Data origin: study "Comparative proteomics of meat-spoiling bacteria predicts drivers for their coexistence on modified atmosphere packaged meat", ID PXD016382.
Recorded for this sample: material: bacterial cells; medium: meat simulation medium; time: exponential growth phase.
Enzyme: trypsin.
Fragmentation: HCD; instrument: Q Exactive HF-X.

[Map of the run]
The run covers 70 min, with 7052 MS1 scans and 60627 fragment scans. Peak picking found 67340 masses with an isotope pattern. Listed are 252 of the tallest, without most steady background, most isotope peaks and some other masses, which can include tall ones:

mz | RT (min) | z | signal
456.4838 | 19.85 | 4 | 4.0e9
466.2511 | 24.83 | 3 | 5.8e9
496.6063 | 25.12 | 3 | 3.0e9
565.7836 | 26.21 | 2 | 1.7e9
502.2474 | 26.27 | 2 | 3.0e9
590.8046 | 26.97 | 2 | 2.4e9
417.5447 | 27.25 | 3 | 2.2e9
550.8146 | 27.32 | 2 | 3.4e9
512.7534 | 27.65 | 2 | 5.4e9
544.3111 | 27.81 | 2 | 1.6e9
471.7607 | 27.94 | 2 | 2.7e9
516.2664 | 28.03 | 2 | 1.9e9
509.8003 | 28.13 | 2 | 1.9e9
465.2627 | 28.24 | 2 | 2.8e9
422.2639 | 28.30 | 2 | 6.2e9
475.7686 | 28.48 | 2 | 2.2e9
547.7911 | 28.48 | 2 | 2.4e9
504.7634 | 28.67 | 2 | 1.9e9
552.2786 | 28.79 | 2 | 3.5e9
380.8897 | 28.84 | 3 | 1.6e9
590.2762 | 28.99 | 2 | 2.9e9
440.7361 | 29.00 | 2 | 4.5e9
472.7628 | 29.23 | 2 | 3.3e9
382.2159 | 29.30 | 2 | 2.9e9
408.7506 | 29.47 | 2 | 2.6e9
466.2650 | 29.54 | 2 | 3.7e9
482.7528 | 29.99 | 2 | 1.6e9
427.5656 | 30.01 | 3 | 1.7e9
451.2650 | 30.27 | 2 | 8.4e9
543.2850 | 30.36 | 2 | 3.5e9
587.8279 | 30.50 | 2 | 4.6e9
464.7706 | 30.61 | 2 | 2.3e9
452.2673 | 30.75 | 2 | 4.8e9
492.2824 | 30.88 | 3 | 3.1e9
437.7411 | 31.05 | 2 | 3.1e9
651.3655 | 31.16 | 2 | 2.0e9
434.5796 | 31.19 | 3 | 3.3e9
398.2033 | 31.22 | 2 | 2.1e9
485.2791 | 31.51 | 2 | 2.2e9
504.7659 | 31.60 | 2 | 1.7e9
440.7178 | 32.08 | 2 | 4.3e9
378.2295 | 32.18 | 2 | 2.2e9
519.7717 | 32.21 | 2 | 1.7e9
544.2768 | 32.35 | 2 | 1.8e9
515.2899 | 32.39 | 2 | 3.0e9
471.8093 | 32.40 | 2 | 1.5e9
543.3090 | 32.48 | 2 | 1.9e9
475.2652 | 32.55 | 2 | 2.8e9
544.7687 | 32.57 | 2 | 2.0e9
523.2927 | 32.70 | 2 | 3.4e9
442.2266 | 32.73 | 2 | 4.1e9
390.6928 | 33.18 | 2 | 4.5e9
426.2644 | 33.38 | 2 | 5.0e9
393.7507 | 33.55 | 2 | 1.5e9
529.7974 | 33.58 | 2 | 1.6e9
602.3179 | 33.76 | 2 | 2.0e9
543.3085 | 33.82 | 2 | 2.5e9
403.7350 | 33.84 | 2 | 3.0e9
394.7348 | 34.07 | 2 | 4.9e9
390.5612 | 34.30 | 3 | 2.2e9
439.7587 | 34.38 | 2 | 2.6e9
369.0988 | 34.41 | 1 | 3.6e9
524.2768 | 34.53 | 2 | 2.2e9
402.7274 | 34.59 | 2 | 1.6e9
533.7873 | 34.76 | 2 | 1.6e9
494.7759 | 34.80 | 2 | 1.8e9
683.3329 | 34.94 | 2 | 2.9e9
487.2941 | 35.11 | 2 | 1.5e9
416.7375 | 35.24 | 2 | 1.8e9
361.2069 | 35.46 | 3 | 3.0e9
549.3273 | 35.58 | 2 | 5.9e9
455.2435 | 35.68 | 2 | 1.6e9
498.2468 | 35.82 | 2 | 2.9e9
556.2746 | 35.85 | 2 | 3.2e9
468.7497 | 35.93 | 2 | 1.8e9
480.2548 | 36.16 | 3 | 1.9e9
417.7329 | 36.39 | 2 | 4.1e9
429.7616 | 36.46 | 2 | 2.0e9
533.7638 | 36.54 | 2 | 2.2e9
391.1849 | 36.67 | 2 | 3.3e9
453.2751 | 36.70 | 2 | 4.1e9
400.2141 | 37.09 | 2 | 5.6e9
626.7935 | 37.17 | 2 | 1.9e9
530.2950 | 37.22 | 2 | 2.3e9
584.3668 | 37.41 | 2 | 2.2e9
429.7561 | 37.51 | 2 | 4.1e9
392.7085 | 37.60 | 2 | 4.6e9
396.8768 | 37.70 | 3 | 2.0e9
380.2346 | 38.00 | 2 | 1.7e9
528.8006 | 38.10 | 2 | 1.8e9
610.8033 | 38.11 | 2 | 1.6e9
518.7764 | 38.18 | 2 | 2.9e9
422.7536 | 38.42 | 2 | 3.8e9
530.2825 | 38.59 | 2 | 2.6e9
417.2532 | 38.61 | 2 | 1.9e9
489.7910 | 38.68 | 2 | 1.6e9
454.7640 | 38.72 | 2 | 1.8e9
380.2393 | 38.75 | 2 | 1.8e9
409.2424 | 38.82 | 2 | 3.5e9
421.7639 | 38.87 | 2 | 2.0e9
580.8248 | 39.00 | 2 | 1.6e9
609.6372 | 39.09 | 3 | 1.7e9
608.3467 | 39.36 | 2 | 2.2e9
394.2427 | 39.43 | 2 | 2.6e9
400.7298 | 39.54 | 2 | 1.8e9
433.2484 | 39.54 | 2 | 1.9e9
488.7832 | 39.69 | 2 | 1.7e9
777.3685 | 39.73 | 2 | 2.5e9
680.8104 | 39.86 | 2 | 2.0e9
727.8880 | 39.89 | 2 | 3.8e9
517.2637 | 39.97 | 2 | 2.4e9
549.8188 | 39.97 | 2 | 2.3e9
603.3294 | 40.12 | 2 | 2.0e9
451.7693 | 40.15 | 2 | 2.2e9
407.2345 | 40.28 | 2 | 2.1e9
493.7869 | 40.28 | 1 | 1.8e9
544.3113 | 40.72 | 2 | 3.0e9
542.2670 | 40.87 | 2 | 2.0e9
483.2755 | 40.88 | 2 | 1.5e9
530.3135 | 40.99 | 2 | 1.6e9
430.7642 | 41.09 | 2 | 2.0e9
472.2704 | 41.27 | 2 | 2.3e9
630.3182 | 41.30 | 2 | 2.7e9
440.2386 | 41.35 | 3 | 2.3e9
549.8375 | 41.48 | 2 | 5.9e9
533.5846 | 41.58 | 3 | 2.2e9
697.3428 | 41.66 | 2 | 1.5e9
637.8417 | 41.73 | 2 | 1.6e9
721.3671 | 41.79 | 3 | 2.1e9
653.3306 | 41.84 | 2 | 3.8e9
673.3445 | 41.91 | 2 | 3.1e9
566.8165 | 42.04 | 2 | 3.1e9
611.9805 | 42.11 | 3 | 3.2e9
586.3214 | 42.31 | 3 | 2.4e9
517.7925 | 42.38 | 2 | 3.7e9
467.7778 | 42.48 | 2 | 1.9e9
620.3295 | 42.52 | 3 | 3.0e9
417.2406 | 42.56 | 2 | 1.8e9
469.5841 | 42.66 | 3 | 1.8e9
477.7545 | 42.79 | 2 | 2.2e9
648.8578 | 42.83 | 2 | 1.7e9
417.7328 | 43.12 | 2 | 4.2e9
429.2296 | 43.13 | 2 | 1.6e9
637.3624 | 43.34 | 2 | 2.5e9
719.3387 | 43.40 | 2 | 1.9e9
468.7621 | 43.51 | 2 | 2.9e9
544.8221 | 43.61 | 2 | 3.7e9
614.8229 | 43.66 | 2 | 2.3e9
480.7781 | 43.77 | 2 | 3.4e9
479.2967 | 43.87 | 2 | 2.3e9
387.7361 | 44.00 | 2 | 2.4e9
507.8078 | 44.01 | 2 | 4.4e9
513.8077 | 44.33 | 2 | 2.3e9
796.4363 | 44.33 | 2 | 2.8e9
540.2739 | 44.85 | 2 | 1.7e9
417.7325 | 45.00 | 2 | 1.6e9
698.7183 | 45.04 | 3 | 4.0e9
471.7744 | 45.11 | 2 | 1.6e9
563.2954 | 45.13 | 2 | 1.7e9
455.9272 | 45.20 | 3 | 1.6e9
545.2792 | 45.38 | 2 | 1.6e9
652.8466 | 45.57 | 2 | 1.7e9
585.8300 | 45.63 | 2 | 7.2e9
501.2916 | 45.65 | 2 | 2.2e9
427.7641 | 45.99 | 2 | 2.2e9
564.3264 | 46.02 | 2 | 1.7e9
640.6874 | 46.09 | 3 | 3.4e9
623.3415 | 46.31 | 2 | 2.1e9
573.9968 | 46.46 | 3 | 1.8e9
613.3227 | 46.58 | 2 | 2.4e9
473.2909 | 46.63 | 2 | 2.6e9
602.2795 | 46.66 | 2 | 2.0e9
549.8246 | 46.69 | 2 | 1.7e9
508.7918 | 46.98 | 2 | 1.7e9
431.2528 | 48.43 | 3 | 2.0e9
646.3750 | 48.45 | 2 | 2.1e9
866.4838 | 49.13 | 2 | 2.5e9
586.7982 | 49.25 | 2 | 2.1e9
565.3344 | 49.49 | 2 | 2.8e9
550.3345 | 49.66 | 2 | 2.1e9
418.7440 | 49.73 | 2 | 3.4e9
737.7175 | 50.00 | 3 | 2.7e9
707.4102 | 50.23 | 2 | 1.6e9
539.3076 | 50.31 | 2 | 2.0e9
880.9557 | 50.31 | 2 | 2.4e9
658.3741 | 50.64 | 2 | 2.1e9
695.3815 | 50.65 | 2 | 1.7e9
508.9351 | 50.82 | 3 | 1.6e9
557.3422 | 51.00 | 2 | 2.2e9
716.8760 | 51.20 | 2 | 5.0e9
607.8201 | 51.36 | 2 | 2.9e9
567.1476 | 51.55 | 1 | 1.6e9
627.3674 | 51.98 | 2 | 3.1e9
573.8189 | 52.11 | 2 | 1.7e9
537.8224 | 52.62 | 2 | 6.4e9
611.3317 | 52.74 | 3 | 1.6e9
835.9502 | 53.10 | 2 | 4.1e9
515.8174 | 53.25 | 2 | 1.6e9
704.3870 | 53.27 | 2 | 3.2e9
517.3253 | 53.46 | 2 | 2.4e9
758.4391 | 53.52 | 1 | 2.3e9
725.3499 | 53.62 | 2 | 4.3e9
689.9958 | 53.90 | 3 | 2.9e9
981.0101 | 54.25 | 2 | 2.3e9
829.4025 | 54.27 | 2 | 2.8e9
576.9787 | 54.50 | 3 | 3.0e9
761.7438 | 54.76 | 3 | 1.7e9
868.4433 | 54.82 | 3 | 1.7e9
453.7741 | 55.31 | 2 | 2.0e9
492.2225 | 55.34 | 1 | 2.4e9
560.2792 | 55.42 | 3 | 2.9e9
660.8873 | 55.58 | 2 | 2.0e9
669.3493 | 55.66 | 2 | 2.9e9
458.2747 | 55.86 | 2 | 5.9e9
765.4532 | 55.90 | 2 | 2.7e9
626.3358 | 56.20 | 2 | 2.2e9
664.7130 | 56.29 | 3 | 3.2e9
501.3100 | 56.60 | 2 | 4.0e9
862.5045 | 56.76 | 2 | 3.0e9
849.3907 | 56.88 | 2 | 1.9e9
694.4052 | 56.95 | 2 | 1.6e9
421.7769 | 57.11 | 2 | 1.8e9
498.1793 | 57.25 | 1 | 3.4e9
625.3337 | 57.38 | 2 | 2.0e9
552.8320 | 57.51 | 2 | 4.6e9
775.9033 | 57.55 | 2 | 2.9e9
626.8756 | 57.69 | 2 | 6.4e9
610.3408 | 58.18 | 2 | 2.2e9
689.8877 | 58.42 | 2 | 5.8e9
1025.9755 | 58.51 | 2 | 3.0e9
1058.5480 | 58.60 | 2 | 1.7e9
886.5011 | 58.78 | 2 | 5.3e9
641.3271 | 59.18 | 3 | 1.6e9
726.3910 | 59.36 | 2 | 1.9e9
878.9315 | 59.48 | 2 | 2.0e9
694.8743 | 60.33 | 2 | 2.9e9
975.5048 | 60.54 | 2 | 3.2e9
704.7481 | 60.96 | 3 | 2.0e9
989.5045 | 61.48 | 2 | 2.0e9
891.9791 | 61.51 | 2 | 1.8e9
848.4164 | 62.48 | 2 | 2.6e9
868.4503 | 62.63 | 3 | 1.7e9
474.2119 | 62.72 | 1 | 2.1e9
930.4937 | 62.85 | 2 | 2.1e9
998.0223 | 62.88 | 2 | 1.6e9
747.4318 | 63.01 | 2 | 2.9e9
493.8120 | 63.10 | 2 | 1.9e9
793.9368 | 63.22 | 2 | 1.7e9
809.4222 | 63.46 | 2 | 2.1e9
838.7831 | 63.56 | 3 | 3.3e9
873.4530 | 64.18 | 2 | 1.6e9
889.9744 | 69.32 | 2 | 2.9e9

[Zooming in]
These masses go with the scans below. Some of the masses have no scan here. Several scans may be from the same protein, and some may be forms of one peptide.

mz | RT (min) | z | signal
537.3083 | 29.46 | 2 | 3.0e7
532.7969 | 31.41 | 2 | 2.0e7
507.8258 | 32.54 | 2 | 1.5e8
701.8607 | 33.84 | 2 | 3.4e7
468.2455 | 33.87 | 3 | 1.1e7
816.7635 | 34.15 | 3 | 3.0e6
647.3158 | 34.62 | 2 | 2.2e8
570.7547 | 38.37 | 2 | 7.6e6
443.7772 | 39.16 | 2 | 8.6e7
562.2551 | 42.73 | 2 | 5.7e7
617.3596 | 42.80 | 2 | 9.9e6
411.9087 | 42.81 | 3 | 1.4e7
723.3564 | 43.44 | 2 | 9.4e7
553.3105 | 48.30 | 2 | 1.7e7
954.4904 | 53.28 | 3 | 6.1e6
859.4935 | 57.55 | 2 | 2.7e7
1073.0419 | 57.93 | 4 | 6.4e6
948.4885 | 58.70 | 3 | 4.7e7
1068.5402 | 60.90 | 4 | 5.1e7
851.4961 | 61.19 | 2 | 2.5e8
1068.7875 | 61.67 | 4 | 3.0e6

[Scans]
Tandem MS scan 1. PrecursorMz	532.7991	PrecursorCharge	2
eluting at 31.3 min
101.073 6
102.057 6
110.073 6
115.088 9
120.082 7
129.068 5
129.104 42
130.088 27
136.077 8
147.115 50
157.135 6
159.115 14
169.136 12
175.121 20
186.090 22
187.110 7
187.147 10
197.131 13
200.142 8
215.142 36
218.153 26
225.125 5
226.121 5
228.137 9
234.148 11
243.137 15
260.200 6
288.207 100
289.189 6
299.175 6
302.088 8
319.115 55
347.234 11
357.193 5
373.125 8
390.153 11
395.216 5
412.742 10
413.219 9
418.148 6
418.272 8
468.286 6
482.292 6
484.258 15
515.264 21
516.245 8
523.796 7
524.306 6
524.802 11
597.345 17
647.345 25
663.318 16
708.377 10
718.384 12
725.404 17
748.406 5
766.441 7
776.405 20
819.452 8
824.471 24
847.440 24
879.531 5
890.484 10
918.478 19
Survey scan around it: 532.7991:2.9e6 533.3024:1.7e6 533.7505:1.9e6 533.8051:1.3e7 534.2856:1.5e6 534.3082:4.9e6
Best match: ERDYVLAAK
Confidence: 0.98
Lower-ranked matches: none
Source protein: ABC transporter permease (KII88_05400, A0AB35G005)
Ions assigned: a1 = 102.057, y1-H2O = 129.104, y1-NH3 = 130.088, immonium Y = 136.077, y1 = 147.115, y2-H2O = 200.142, y2 = 218.153, y3 = 289.189, prec-H2O^2 = 523.796, b5 = 663.318, a6 = 748.406, b6 = 776.405, b7 = 847.440, a8 = 890.484, b8 = 918.478

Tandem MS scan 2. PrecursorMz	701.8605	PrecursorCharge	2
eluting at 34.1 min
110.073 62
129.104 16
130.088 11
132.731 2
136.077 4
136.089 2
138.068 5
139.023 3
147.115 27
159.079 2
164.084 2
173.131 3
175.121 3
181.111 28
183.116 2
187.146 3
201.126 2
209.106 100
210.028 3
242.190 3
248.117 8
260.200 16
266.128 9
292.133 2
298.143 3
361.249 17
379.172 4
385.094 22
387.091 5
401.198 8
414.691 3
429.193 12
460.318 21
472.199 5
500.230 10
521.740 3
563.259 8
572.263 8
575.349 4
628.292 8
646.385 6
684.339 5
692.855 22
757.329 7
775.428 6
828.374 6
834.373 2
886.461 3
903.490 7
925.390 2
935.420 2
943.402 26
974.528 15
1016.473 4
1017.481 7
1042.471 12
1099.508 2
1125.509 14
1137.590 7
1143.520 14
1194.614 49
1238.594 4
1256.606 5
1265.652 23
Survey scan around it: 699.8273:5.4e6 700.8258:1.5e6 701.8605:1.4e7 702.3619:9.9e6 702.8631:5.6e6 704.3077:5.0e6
Best match: HAGYAQEADVTIK
Confidence: 0.99
Lower-ranked matches: none
Source protein: CTP synthase (pyrG, A0AB35G1U6)
Ions assigned: immonium H = 110.073, y1-H2O = 129.104, y1-NH3 = 130.088, immonium Y = 136.077, y1 = 147.115, int. VT-CO = 173.131, a2 = 181.111, int. VT-H2O = 183.116, int. VT = 201.126, b2 = 209.106, y2-H2O = 242.190, b3-H2O = 248.117, y2 = 260.200, b3 = 266.128, int. AGY = 292.133, y3 = 361.249, b7^2 = 379.172, a4 = 401.198, b8^2 = 414.691, b4 = 429.193, y4 = 460.318, b5 = 500.230, b10^2 = 521.740, b11-H2O^2 = 563.259, b11^2 = 572.263, y5 = 575.349, b6 = 628.292, y6 = 646.385, prec-H2O^2 = 692.855, b7 = 757.329, y7 = 775.428, b8 = 828.374, y8-NH3 = 886.461, y8 = 903.490, b9-H2O = 925.390, b9 = 943.402, y9 = 974.528, b10 = 1042.471, b11-H2O = 1125.509, y10 = 1137.590, b11 = 1143.520, y11 = 1194.614, b12-H2O = 1238.594, b12 = 1256.606, y12 = 1265.652

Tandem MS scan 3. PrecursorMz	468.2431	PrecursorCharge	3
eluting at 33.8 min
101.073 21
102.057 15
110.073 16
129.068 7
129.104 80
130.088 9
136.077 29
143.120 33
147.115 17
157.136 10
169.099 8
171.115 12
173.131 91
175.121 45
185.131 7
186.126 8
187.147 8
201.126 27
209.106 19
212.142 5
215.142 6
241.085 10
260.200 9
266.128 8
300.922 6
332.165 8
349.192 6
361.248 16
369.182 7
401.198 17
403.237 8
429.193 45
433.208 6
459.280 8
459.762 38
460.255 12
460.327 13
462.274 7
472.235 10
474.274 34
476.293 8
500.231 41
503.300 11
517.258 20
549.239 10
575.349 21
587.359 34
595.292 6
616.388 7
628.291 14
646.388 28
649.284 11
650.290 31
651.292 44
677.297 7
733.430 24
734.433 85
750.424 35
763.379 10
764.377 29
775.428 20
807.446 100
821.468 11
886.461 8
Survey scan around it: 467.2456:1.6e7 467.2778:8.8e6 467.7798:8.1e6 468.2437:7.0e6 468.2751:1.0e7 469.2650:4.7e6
Same neutral mass as scan 2, at another charge and at about the same time. The peaks in common include scan 2's b5, b6, y1, y2, y3, y5, y6 and y7.
Best match: HAGYAQEADVTIK
Confidence: 0.99
Lower-ranked matches: none
Source protein: CTP synthase (pyrG, A0AB35G1U6)
Ions assigned: immonium Q = 101.073, immonium E = 102.057, immonium H = 110.073, y1-H2O = 129.104, y1-NH3 = 130.088, immonium Y = 136.077, y1 = 147.115, b2 = 209.106, y2 = 260.200, b3 = 266.128, y3 = 361.248, a4 = 401.198, b4 = 429.193, a5 = 472.235, b5 = 500.231, y5 = 575.349, b6 = 628.291, y6 = 646.388, y7 = 775.428, y8-NH3 = 886.461
Probable second peptide in the scan: KGYLAIDR (2+), giving y1 = 175.121, b2 = 186.126, b3 = 349.192, y3 = 403.237, b4 = 462.274, y4 = 474.274, y5 = 587.359, y6 = 750.424, y7 = 807.446

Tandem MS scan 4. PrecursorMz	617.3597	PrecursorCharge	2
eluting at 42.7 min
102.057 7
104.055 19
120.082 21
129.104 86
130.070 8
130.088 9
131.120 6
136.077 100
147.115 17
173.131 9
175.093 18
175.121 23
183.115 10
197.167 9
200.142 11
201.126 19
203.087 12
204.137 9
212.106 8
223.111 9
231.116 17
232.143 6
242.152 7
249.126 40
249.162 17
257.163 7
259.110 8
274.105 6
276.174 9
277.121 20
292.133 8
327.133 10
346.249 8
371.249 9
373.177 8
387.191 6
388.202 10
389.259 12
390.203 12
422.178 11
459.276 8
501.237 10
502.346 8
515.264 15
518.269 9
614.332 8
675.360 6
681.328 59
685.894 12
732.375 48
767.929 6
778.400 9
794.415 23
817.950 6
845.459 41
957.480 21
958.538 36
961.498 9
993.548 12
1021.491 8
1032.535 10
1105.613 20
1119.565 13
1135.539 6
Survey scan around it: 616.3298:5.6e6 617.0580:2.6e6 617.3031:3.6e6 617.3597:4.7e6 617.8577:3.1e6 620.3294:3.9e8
Best match: KFILGTDNIGR
Confidence: 0.99
Lower-ranked matches: none
Source protein: ABC transporter permease (KII88_05400, A0AB35G005)
Ions assigned: immonium F = 120.082, y1 = 175.121, y2 = 232.143, int. GTD = 274.105, b2 = 276.174, b3-H2O = 371.249, int. LGTD = 387.191, b3 = 389.259, y4 = 459.276, b4 = 502.346, y7 = 732.375, y8 = 845.459, y9 = 958.538, y10 = 1105.613
Probable second peptide in the scan: EFYIYQQDK (2+), giving y1 = 147.115, b2 = 277.121, y3 = 390.203, y5 = 681.328, y6 = 794.415, y7 = 957.480

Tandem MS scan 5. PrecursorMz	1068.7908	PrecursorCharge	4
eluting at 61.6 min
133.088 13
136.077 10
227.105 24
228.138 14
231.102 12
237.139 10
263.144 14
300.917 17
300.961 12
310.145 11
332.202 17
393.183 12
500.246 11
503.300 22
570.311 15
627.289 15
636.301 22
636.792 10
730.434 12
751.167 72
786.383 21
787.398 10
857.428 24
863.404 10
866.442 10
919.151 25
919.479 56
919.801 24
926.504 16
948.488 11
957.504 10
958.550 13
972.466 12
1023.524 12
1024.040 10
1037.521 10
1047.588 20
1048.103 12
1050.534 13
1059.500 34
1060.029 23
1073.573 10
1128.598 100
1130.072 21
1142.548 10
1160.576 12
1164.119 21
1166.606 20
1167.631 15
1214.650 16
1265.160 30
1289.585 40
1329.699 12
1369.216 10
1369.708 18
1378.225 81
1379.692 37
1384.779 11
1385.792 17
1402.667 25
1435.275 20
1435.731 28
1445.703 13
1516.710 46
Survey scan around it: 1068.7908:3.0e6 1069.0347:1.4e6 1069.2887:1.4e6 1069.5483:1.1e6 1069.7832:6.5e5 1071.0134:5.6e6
Best match: HVLGYTDAN[+0.9840]STELNPETTAPIIDLMKDQEDVENLGGTLR at M+1
Confidence: 0.90
Lower-ranked matches: none
Source protein: CTP synthase (pyrG, A0AB35G1U6)
Ions assigned: immonium Y = 136.077, int. LGG = 228.138, b2 = 237.139, int. PETTA = 500.246, y5 = 503.300, b5 = 570.311, y7 = 730.434, b7 = 786.383, y14^2 = 787.398, b8 = 857.428, b16-NH3^2 = 863.404, y25^3 = 919.151, y25^3+i = 919.479, y9 = 958.550, b9 = 972.466, y18^2 = 1023.524, b10 = 1059.500, y10 = 1073.573, y20^2 = 1128.598, y21^2 = 1164.119, y22^2 = 1214.650, y23^2 = 1265.160, b12 = 1289.585, y24^2 = 1329.699, y25-H2O^2 = 1369.216, y25-NH3^2 = 1369.708, y25^2 = 1378.225, b13 = 1402.667, y13 = 1445.703, b14 = 1516.710

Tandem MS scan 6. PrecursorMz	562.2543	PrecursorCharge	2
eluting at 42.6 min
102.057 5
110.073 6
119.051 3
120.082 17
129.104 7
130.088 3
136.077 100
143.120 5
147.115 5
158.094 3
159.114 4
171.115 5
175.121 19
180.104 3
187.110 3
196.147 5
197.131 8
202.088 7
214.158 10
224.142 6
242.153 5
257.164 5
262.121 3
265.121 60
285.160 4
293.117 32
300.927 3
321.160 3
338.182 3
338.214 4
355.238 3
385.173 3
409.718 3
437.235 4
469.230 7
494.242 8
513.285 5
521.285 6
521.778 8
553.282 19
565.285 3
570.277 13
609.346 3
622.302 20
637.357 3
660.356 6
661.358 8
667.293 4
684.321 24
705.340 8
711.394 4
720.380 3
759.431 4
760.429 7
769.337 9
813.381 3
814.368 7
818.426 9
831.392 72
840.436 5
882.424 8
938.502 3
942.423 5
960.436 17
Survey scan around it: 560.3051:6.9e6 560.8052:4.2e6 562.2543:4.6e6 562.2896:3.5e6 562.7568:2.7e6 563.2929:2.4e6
Best match: YEFNTMYR
Confidence: 0.99
Lower-ranked matches: none
Source protein: CTP synthase (pyrG, A0AB35G1U6)
Ions assigned: immonium E = 102.057, immonium F = 120.082, immonium Y = 136.077, y1-NH3 = 158.094, y1 = 175.121, int. FN = 262.121, a2 = 265.121, b2 = 293.117, y2-NH3 = 321.160, y2 = 338.182, y3 = 469.230, y4 = 570.277, y5-NH3 = 667.293, y5 = 684.321, y6-H2O = 813.381, y6-NH3 = 814.368, y6 = 831.392, y7-H2O = 942.423, y7 = 960.436
Probable second peptide in the scan: QLLM[+15.9949]GAGFDR (2+), giving b2 = 242.153, b3 = 355.238, y4 = 494.242, y6 = 622.302, y7 = 769.337, y8 = 882.424

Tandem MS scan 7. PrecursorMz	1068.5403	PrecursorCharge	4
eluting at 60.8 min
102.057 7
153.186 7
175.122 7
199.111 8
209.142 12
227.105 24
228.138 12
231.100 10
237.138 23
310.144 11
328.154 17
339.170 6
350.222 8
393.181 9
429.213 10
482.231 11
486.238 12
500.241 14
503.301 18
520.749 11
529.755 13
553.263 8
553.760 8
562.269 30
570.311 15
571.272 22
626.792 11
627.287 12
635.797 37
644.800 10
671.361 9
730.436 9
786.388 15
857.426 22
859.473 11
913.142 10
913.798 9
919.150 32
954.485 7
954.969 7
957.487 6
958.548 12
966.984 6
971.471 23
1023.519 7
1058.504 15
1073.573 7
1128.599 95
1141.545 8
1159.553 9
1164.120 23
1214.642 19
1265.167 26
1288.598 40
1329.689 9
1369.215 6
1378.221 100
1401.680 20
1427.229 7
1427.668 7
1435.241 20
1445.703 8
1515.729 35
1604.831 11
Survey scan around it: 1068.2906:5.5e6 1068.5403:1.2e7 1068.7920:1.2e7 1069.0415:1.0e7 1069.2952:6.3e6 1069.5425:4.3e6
Best match: HVLGYTDANSTELNPETTAPIIDLMKDQEDVENLGGTLR at M+1
Confidence: 0.99
Lower-ranked matches: none
Source protein: CTP synthase (pyrG, A0AB35G1U6)
Ions assigned: immonium E = 102.057, y1 = 175.122, int. PE-CO = 199.111, a2 = 209.142, int. PE = 227.105, int. LN = 228.138, int. TE = 231.100, b2 = 237.138, int. PET-H2O = 310.144, int. PET = 328.154, b3 = 350.222, b8^2 = 429.213, b9^2 = 486.238, int. PETTA = 500.241, y5 = 503.301, b10-H2O^2 = 520.749, b10^2 = 529.755, b5 = 570.311, b11-H2O^2 = 571.272, b12-H2O^2 = 635.797, b12^2 = 644.800, b6 = 671.361, y7 = 730.436, b7 = 786.388, b8 = 857.426, y8 = 859.473, y25^3 = 919.150, y9 = 958.548, y17^2 = 966.984, b9 = 971.471, y18^2 = 1023.519, b10 = 1058.504, y10 = 1073.573, y20^2 = 1128.599, b11-H2O = 1141.545, b11 = 1159.553, y21^2 = 1164.120, y22^2 = 1214.642, y23^2 = 1265.167, b12 = 1288.598, y24^2 = 1329.689, y25-H2O^2 = 1369.215, y25^2 = 1378.221, b13 = 1401.680, y26^2 = 1435.241, y13 = 1445.703, b14 = 1515.729

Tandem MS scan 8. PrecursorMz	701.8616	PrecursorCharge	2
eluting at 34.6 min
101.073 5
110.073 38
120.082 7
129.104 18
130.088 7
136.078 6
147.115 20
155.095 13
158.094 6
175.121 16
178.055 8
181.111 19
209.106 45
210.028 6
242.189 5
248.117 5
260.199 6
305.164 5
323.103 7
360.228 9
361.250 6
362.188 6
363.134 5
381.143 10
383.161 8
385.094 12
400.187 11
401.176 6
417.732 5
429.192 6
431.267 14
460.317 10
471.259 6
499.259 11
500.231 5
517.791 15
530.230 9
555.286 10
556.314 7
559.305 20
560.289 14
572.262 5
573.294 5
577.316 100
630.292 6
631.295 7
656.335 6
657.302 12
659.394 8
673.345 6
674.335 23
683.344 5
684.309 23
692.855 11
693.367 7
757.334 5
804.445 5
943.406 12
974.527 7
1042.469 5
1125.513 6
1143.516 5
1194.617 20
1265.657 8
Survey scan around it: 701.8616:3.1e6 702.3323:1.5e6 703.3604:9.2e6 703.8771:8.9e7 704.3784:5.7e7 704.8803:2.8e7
The same neutral mass as scan 3, in a different charge state. Recurring here: scan 3's b2, b4, b5, y1, y2 and y3.
Best match: HAGYAQEADVTIK
Confidence: 0.99
Lower-ranked matches: none
Source protein: CTP synthase (pyrG, A0AB35G1U6)
Ions assigned: immonium Q = 101.073, immonium H = 110.073, y1-H2O = 129.104, y1-NH3 = 130.088, immonium Y = 136.078, y1 = 147.115, a2 = 181.111, b2 = 209.106, y2-H2O = 242.189, b3-H2O = 248.117, y2 = 260.199, y3 = 361.250, int. AQEA = 400.187, b4 = 429.192, y4 = 460.317, b5 = 500.231, y10-H2O^2 = 560.289, b11^2 = 572.262, prec-H2O^2 = 692.855, b7 = 757.334, b9 = 943.406, y9 = 974.527, b10 = 1042.469, b11-H2O = 1125.513, b11 = 1143.516, y11 = 1194.617, y12 = 1265.657

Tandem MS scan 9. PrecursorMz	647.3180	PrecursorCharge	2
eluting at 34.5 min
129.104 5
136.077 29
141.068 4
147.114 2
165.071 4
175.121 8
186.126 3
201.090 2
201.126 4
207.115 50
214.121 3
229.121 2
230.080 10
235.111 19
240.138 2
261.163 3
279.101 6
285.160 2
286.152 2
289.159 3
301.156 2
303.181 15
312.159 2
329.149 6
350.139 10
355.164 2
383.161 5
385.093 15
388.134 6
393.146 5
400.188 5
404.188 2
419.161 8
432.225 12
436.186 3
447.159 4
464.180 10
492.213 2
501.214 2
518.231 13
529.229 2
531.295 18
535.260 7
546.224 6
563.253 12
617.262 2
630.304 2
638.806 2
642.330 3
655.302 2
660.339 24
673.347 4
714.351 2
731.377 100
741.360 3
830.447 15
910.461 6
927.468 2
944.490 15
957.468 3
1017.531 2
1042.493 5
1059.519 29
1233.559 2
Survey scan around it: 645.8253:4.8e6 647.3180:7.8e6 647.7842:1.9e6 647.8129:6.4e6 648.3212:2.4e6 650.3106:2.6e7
Best match: AYDNVAEVEQR
Confidence: 0.99
Lower-ranked matches: none
Source protein: CTP synthase (pyrG, A0AB35G1U6)
Ions assigned: immonium Y = 136.077, y1 = 175.121, int. NV-CO = 186.126, int. AE = 201.090, int. EV-CO = 201.126, a2 = 207.115, int. NV = 214.121, int. EV = 229.121, int. DN = 230.080, b2 = 235.111, int. YD = 279.101, int. NVA = 285.160, y2-NH3 = 286.152, y2 = 303.181, int. DNV = 329.149, b3 = 350.139, int. YDN = 393.146, int. DNVA = 400.188, y3 = 432.225, a4 = 436.186, b4-NH3 = 447.159, b4 = 464.180, int. YDNV = 492.213, y4 = 531.295, a5 = 535.260, b5-NH3 = 546.224, b5 = 563.253, b6-NH3 = 617.262, prec-NH3^2 = 638.806, y5-H2O = 642.330, y5 = 660.339, y6-NH3 = 714.351, y6 = 731.377, y7 = 830.447, y8-NH3 = 927.468, y8 = 944.490, y9-NH3 = 1042.493, y9 = 1059.519

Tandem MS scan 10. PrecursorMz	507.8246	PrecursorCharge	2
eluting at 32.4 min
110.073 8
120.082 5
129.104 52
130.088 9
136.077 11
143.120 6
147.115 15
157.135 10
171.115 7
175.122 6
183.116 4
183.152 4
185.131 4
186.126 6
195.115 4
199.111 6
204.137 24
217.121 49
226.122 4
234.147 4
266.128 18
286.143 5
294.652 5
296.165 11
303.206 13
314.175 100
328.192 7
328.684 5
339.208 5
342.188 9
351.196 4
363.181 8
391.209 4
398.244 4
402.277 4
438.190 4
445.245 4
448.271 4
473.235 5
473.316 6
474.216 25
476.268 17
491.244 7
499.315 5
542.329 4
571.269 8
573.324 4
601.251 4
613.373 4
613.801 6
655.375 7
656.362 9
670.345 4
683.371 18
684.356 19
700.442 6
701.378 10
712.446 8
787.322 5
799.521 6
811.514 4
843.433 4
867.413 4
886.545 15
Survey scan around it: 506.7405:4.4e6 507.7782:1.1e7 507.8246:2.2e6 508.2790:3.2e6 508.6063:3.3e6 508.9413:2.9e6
Best match: KSVNIAVVGK
Confidence: 0.99
Lower-ranked matches: none
Source protein: CTP synthase (pyrG, A0AB35G1U6)
Ions assigned: y1-H2O = 129.104, y1-NH3 = 130.088, y1 = 147.115, y2-H2O = 186.126, b2-NH3 = 199.111, y2 = 204.137, y3 = 303.206, y4 = 402.277, y5 = 473.316, prec-NH3^2 = 499.315, b6 = 613.373, y7 = 700.442, b7 = 712.446, y8 = 799.521, b8 = 811.514, y9 = 886.545

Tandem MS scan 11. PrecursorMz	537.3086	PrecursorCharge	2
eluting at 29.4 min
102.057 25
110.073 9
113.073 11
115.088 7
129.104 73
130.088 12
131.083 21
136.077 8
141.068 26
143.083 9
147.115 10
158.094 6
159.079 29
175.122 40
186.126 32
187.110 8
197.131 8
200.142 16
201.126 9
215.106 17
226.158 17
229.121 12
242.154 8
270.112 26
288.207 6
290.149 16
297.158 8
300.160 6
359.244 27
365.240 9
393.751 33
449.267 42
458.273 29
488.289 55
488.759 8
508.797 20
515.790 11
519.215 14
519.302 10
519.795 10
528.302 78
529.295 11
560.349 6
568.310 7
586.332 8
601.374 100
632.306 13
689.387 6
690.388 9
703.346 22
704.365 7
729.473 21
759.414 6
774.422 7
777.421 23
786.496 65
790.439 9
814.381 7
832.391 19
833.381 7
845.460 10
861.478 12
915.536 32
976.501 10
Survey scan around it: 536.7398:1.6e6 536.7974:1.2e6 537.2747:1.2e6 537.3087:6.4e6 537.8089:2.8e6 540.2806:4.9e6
Best match: GTEGKIEAIR
Confidence: 0.99
Lower-ranked matches: none
Source protein: CTP synthase (pyrG, A0AB35G1U6)
Ions assigned: immonium E = 102.057, a2 = 131.083, b2-H2O = 141.068, y1-NH3 = 158.094, b2 = 159.079, y1 = 175.122, int. GK = 186.126, b3-H2O = 270.112, y2 = 288.207, y3 = 359.244, y6^2 = 365.240, y7^2 = 393.751, y8-H2O^2 = 449.267, y8^2 = 458.273, y4 = 488.289, y9^2 = 508.797, prec-H2O^2 = 528.302, b6 = 586.332, y5 = 601.374, y6 = 729.473, y7 = 786.496, y8 = 915.536

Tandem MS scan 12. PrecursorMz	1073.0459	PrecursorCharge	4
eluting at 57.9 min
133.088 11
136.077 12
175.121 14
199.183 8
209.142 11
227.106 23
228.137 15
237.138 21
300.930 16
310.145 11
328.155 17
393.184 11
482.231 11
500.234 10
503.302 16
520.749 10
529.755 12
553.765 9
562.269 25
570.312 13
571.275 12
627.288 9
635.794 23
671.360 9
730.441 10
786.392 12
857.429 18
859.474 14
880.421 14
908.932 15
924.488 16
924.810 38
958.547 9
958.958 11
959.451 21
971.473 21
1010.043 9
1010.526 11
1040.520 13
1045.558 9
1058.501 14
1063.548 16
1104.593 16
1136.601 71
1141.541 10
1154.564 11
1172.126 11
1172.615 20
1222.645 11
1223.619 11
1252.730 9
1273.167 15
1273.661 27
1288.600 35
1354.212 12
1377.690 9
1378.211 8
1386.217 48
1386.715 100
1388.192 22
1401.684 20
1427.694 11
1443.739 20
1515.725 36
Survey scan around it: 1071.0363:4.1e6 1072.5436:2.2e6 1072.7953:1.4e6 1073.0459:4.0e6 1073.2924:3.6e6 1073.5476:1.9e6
Best match: HVLGYTDANSTELNPETTAPIIDLM[+15.9949]KDQEDVENLGGTLR at M+3
Confidence: 0.85
Lower-ranked matches: something else, 0.15
Source protein: CTP synthase (pyrG, A0AB35G1U6)
Ions assigned: immonium Y = 136.077, y1 = 175.121, a2 = 209.142, int. LGG = 228.137, b2 = 237.138, int. PET-H2O = 310.145, int. PET = 328.155, y5 = 503.302, b10-H2O^2 = 520.749, b10^2 = 529.755, b5 = 570.312, b11-H2O^2 = 571.275, b12-H2O^2 = 635.794, b6 = 671.360, y7 = 730.441, b7 = 786.392, b8 = 857.429, y8 = 859.474, y25^3 = 924.488, y9 = 958.547, b9 = 971.473, b10 = 1058.501, y20-CH4SO^2 = 1104.593, y20^2 = 1136.601, b11-H2O = 1141.541, y21^2 = 1172.126, y22^2 = 1222.645, y23^2 = 1273.167, y23^2+i = 1273.661, b12 = 1288.600, y25-CH4SO^2 = 1354.212, y25-NH3^2 = 1377.690, y25^2 = 1386.217, y25^2+i = 1386.715, b13 = 1401.684, y13-H2O = 1427.694, b14 = 1515.725

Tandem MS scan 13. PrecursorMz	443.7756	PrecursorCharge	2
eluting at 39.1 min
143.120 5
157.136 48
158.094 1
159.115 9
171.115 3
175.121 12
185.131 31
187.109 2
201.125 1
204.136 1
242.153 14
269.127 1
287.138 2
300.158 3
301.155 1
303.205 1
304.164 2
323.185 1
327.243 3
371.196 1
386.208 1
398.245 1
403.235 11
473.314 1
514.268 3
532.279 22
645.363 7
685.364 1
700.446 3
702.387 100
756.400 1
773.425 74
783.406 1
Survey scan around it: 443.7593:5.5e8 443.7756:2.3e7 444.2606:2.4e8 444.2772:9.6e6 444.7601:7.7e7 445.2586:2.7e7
Relative to scan 10, the neutral mass is about 128.10 Da lighter. The peaks in common include that scan's y2, y3, y5 and y7.
Best match: SVNIAVVGK
Confidence: 0.75
Lower-ranked matches: LKIDIER, 0.15
More than one sequence is compatible with the scan.
Source protein: CTP synthase (pyrG, A0AB35G1U6), if the peptide is right
Ions assigned, taking the likeliest candidate: a2 = 159.115, b2 = 187.109, y2 = 204.136, b3 = 301.155, y3 = 303.205, y5 = 473.314, y7 = 700.446

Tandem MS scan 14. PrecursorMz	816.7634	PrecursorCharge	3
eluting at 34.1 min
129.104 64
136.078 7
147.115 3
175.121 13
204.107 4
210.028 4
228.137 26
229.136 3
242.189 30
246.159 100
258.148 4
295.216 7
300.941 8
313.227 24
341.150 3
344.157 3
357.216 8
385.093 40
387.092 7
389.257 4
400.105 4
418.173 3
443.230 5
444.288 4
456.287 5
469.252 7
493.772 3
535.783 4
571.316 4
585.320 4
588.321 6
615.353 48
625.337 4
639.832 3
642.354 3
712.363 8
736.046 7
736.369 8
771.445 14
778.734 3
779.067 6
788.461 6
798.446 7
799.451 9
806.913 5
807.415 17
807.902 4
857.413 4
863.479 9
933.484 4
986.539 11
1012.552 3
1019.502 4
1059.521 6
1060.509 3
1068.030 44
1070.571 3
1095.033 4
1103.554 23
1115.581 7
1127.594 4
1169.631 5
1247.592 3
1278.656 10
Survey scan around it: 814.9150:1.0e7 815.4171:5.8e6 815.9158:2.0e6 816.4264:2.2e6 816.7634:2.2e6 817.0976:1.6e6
Best match: IKAPGDTTATNVYESQGVPENKK at M+1
Confidence: 0.99
Lower-ranked matches: none
Source protein: ABC transporter permease (KII88_05400, A0AB35G005)
Ions assigned: y1-H2O = 129.104, immonium Y = 136.078, y1 = 147.115, b2 = 242.189, b3-H2O = 295.216, b3 = 313.227, int. PEN = 341.150, y3 = 389.257, y9^2 = 493.772, b11^2 = 535.783, b12^2 = 585.320, y5 = 615.353, y11^2 = 639.832, y7 = 771.445, y22^3 = 778.734, y22^3+i = 779.067, y17^2 = 933.484, y9 = 986.539, y19^2 = 1019.502, y20-NH3^2 = 1059.521, y20^2 = 1068.030, b11 = 1070.571, y21-NH3^2 = 1095.033, y21^2 = 1103.554, y10 = 1115.581, b12 = 1169.631, y11 = 1278.656

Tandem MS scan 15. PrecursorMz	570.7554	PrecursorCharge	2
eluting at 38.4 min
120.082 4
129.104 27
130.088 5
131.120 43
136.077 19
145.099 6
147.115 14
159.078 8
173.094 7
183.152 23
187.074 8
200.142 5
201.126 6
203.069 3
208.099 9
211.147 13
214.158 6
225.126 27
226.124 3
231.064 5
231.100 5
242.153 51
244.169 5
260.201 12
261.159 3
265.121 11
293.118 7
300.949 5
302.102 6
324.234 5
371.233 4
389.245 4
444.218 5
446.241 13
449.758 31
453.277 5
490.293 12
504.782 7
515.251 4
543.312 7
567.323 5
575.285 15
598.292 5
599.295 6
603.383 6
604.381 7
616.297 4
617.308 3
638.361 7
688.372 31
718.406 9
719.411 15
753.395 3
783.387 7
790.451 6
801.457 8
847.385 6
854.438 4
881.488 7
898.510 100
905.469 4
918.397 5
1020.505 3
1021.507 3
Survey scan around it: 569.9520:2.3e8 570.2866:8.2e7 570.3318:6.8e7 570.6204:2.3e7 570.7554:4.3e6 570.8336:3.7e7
Best match: unknown

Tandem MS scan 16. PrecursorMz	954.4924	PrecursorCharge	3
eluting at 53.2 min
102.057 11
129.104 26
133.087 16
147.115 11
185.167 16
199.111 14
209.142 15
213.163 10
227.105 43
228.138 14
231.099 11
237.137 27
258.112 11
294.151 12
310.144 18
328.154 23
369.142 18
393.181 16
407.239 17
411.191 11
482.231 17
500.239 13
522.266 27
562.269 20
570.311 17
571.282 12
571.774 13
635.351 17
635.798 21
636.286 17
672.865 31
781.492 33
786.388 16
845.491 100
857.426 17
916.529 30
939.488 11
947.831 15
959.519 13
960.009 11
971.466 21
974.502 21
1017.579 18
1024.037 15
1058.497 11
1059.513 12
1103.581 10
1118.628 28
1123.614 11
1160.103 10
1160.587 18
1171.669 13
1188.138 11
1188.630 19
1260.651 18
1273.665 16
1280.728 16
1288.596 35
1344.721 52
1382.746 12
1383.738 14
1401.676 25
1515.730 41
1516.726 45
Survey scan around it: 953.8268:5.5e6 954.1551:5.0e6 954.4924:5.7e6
Best match: HVLGYTDANSTELNPETTAPIIDLM[+15.9949]K at M+2
Confidence: 0.98
Lower-ranked matches: none
Source protein: CTP synthase (pyrG, A0AB35G1U6)
Ions assigned: immonium E = 102.057, y1-H2O = 129.104, y1 = 147.115, int. VL-CO = 185.167, int. PE-CO = 199.111, a2 = 209.142, int. VL = 213.163, int. PE = 227.105, int. LN = 228.138, int. TE = 231.099, b2 = 237.137, y2 = 294.151, int. PET-H2O = 310.144, int. PET = 328.154, int. PETTA = 500.239, y4 = 522.266, b5 = 570.311, y5 = 635.351, b12-H2O^2 = 635.798, b12-NH3^2 = 636.286, y12^2 = 672.865, y7-CH4SO = 781.492, b7 = 786.388, y7 = 845.491, b8 = 857.426, y8 = 916.529, b9 = 971.466, y9 = 1017.579, b10 = 1058.497, y10 = 1118.628, b22-H2O^2 = 1160.587, y12-CH4SO = 1280.728, b12 = 1288.596, y12 = 1344.721, b13 = 1401.676, b14 = 1515.730, b14+i = 1516.726

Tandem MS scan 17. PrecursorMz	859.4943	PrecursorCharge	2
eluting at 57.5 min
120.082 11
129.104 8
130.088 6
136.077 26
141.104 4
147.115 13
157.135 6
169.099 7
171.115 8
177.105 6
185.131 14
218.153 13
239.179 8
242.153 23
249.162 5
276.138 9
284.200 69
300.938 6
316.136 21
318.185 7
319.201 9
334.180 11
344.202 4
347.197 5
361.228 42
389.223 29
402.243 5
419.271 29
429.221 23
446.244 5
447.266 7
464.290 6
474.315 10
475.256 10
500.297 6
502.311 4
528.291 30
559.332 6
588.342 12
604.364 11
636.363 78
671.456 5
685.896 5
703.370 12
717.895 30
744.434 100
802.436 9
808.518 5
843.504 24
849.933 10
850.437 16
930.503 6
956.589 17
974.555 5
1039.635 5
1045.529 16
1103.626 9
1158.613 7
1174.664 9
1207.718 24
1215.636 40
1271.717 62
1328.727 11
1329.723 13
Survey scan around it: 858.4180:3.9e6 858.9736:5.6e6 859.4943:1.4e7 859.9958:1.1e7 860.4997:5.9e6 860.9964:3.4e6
Best match: LGLYPAM[+15.9949]LVPNTLTAK
Confidence: 0.99
Lower-ranked matches: none
Source protein: CTP synthase (pyrG, A0AB35G1U6)
Ions assigned: y1-H2O = 129.104, y1-NH3 = 130.088, immonium Y = 136.077, int. PA-CO = 141.104, y1 = 147.115, int. PA = 169.099, b2 = 171.115, y2 = 218.153, b3 = 284.200, int. PAM[+15.9949] = 316.136, y3 = 319.201, int. GLY = 334.180, a4 = 419.271, int. PAM[+15.9949]L = 429.221, b4 = 447.266, int. PAM[+15.9949]LV = 528.291, y12-CH4SO^2 = 604.364, y12^2 = 636.363, y13-CH4SO^2 = 685.896, y13^2 = 717.895, y7 = 744.434, y8 = 843.504, y9 = 956.589, b9 = 974.555, y10 = 1103.626, y11 = 1174.664, y12-CH4SO = 1207.718, y12 = 1271.717
Probable second peptide in the scan: LAGFIGLDQVDIQEAK (2+), giving b2 = 185.131, b3 = 242.153, y3 = 347.197, b4 = 389.223, y4 = 475.256, b5 = 502.311, b6 = 559.332, y5 = 588.342, y6 = 703.370, y7 = 802.436, y8 = 930.503, y9 = 1045.529, y10 = 1158.613, y11 = 1215.636, y12 = 1328.727

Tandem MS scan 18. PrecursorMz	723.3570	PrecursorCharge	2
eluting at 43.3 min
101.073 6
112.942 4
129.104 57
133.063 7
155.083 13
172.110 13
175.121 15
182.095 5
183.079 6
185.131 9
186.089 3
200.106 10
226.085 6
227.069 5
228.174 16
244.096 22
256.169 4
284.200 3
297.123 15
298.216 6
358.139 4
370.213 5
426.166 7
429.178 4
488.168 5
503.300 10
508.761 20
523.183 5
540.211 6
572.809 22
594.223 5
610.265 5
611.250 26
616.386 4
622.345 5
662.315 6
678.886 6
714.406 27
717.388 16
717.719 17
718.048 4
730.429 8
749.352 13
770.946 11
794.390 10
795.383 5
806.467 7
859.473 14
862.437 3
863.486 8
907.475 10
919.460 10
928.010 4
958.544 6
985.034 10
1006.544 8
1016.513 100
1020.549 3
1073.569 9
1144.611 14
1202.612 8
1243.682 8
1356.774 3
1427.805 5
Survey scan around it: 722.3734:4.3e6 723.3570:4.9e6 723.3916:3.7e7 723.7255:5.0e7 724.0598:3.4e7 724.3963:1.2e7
Best match: DQEDVENLGGTLR
Confidence: 0.99
Lower-ranked matches: none
Source protein: CTP synthase (pyrG, A0AB35G1U6)
Ions assigned: immonium Q = 101.073, y1 = 175.121, b2-H2O = 226.085, b2-NH3 = 227.069, b2 = 244.096, b4 = 488.168, y5 = 503.300, y6 = 616.386, y7 = 730.429, y8 = 859.473, y9 = 958.544, y10 = 1073.569, y11 = 1202.612
Probable second peptide in the scan: QANENAIAIVKPGISGSEVDR (3+), giving b2 = 200.106, y6 = 662.315, y7 = 749.352, y8 = 862.437, y9 = 919.460, y10 = 1016.513, y11 = 1144.611, y12 = 1243.682, y13 = 1356.774, y14 = 1427.805

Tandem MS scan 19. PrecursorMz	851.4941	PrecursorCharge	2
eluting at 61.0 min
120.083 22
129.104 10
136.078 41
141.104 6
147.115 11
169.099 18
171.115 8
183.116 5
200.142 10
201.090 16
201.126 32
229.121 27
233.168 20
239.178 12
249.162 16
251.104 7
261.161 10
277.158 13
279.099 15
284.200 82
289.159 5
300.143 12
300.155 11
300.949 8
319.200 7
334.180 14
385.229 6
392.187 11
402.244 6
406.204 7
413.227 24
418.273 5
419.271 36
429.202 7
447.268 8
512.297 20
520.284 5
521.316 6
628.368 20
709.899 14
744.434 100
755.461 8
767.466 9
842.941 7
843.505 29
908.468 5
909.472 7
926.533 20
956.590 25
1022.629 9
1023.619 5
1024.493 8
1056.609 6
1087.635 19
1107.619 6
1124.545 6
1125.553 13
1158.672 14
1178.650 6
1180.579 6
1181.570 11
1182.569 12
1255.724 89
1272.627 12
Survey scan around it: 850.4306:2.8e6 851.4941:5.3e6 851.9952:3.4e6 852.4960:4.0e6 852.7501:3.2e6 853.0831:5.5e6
Compared with scan 17, this peptide measures about 16.00 Da lighter. Shared peaks include that scan's b2, b3, b4, y1, y3, y7, y8 and y9. Moved by the same mass, divided by the ion's charge: scan 17's y10 to 1087.635, y11 to 1158.672, y12 to 1255.724, y12^2 to 628.368, y13^2 to 709.899.
Best match: LGLYPAMLVPNTLTAK
Confidence: 0.99
Lower-ranked matches: none
Source protein: CTP synthase (pyrG, A0AB35G1U6)
Ions assigned: y1-H2O = 129.104, immonium Y = 136.078, int. PA-CO = 141.104, y1 = 147.115, int. PA = 169.099, b2 = 171.115, y2-H2O = 200.142, y2-NH3 = 201.126, int. LY-CO = 249.162, int. LY = 277.158, b3 = 284.200, int. PAM = 300.143, y3 = 319.200, int. GLY = 334.180, int. PAML = 413.227, a4 = 419.271, b4 = 447.268, int. PAMLV = 512.297, y12^2 = 628.368, y13^2 = 709.899, y7 = 744.434, y8 = 843.505, y9 = 956.590, y10 = 1087.635, y11 = 1158.672, y12 = 1255.724

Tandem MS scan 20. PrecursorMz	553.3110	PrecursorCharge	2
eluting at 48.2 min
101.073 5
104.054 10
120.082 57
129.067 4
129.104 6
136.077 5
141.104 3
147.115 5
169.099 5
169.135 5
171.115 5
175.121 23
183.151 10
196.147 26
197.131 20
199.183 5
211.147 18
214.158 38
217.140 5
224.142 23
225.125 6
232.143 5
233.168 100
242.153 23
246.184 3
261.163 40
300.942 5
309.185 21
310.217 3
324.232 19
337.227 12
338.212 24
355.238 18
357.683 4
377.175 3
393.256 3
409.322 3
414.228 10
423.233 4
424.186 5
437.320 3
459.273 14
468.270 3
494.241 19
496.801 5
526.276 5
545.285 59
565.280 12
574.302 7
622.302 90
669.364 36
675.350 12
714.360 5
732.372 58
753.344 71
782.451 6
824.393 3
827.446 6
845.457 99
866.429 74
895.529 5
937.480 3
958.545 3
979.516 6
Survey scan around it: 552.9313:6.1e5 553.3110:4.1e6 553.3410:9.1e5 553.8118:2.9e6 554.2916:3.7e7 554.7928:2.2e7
Against scan 4, this peptide measures about 128.10 Da lighter. Recurring here: that scan's y1, y2, y4, y7, y8 and y9. Moved by the same mass: scan 4's b3 to 261.163 (b2 here).
Best match: FILGTDNIGR
Confidence: 0.99
Lower-ranked matches: none
Source protein: ABC transporter permease (KII88_05400, A0AB35G005)
Ions assigned: immonium F = 120.082, y1 = 175.121, y2 = 232.143, a2 = 233.168, b2 = 261.163, y7-H2O^2 = 357.683, y8-H2O^2 = 414.228, y8^2 = 423.233, y4 = 459.273, y5 = 574.302, y6 = 675.350, y7-H2O = 714.360, y7 = 732.372, y8-H2O = 827.446, y8 = 845.457, y9 = 958.545
Probable second peptide in the scan: QLLMGAGFDR (2+), giving b2 = 242.153, b3 = 355.238, y4 = 494.241, y5 = 565.280, y6 = 622.302, y7 = 753.344, y8 = 866.429, y9 = 979.516

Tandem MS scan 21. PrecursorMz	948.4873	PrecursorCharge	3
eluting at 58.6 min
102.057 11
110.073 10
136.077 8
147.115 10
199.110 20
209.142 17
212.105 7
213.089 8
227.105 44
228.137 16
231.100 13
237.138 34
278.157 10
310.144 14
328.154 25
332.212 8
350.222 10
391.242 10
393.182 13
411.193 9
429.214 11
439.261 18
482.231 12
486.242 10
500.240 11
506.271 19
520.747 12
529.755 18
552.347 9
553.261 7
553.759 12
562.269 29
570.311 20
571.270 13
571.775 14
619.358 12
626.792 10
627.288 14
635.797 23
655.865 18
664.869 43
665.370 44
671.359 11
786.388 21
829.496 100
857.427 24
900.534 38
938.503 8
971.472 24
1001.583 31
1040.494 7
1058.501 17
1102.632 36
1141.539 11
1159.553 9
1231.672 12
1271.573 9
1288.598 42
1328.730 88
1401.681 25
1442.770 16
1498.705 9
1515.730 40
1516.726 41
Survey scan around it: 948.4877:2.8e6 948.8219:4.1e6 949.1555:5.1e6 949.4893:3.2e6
Best match: HVLGYTDANSTELNPETTAPIIDLMK
Confidence: 0.99
Lower-ranked matches: none
Source protein: CTP synthase (pyrG, A0AB35G1U6)
Ions assigned: immonium E = 102.057, immonium H = 110.073, immonium Y = 136.077, y1 = 147.115, int. PE-CO = 199.110, a2 = 209.142, int. NP = 212.105, int. TE-H2O = 213.089, int. PE = 227.105, int. LN = 228.137, int. TE = 231.100, b2 = 237.138, y2 = 278.157, int. PET-H2O = 310.144, int. PET = 328.154, b3-H2O = 332.212, b3 = 350.222, y3 = 391.242, b8^2 = 429.214, int. PIID = 439.261, b9^2 = 486.242, int. PETTA = 500.240, y4 = 506.271, b10-H2O^2 = 520.747, b10^2 = 529.755, int. PIIDL = 552.347, b5 = 570.311, b11-H2O^2 = 571.270, b11-H2O^2+i = 571.775, y5 = 619.358, b12-H2O^2 = 635.797, y12-H2O^2 = 655.865, y12^2 = 664.869, y12^2+i = 665.370, b6 = 671.359, b7 = 786.388, y7 = 829.496, b8 = 857.427, y8 = 900.534, b9 = 971.472, y9 = 1001.583, b10-H2O = 1040.494, b10 = 1058.501, y10 = 1102.632, b11-H2O = 1141.539, b11 = 1159.553, y11 = 1231.672, b12-NH3 = 1271.573, b12 = 1288.598, y12 = 1328.730, b13 = 1401.681, y13 = 1442.770, b14-NH3 = 1498.705, b14 = 1515.730, b14+i = 1516.726

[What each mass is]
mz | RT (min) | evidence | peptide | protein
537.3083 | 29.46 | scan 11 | GTEGKIEAIR | pyrG
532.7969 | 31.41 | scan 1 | ERDYVLAAK | ABC transporter permease (A0AB35G005)
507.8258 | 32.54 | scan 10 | KSVNIAVVGK | pyrG
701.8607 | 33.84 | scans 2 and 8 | HAGYAQEADVTIK | pyrG
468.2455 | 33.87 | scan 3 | HAGYAQEADVTIK | pyrG
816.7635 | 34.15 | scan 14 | IKAPGDTTATNVYESQGVPENKK at M+1 | ABC transporter permease (A0AB35G005)
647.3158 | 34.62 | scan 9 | AYDNVAEVEQR | pyrG
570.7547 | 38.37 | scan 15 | unassigned | -
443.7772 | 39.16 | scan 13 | SVNIAVVGK (uncertain) | pyrG, if the peptide is right
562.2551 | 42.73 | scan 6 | YEFNTMYR | pyrG
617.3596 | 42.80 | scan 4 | KFILGTDNIGR | ABC transporter permease (A0AB35G005)
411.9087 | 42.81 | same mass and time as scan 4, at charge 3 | KFILGTDNIGR | ABC transporter permease (A0AB35G005)
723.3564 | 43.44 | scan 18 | DQEDVENLGGTLR | pyrG
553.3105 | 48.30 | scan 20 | FILGTDNIGR | ABC transporter permease (A0AB35G005)
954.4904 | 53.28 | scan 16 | HVLGYTDANSTELNPETTAPIIDLM[+15.9949]K at M+2 | pyrG
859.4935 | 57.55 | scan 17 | LGLYPAM[+15.9949]LVPNTLTAK | pyrG
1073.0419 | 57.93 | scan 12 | HVLGYTDANSTELNPETTAPIIDLM[+15.9949]KDQEDVENLGGTLR at M+3 | pyrG
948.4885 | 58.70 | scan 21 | HVLGYTDANSTELNPETTAPIIDLMK | pyrG
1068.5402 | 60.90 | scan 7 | HVLGYTDANSTELNPETTAPIIDLMKDQEDVENLGGTLR at M+1 | pyrG
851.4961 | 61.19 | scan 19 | LGLYPAMLVPNTLTAK | pyrG
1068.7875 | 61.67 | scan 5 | HVLGYTDAN[+0.9840]STELNPETTAPIIDLMKDQEDVENLGGTLR at M+1 | pyrG

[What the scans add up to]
- Scans 1, 4, 14 and 20: 4 peptides of ABC transporter permease (KII88_05400, A0AB35G005). These scans cover residues 98-130 and 231-239 of its 343 residues.
- Scans 2, 3, 5, 6, 7, 8, 9, 10, 11, 12, 16, 17, 18, 19 and 21: 9 peptides of CTP synthase (pyrG, A0AB35G1U6). These scans cover residues 293-302, 319-331, 363-372, 398-463 and 468-475 of its 538 residues. Scan 13 may belong here too.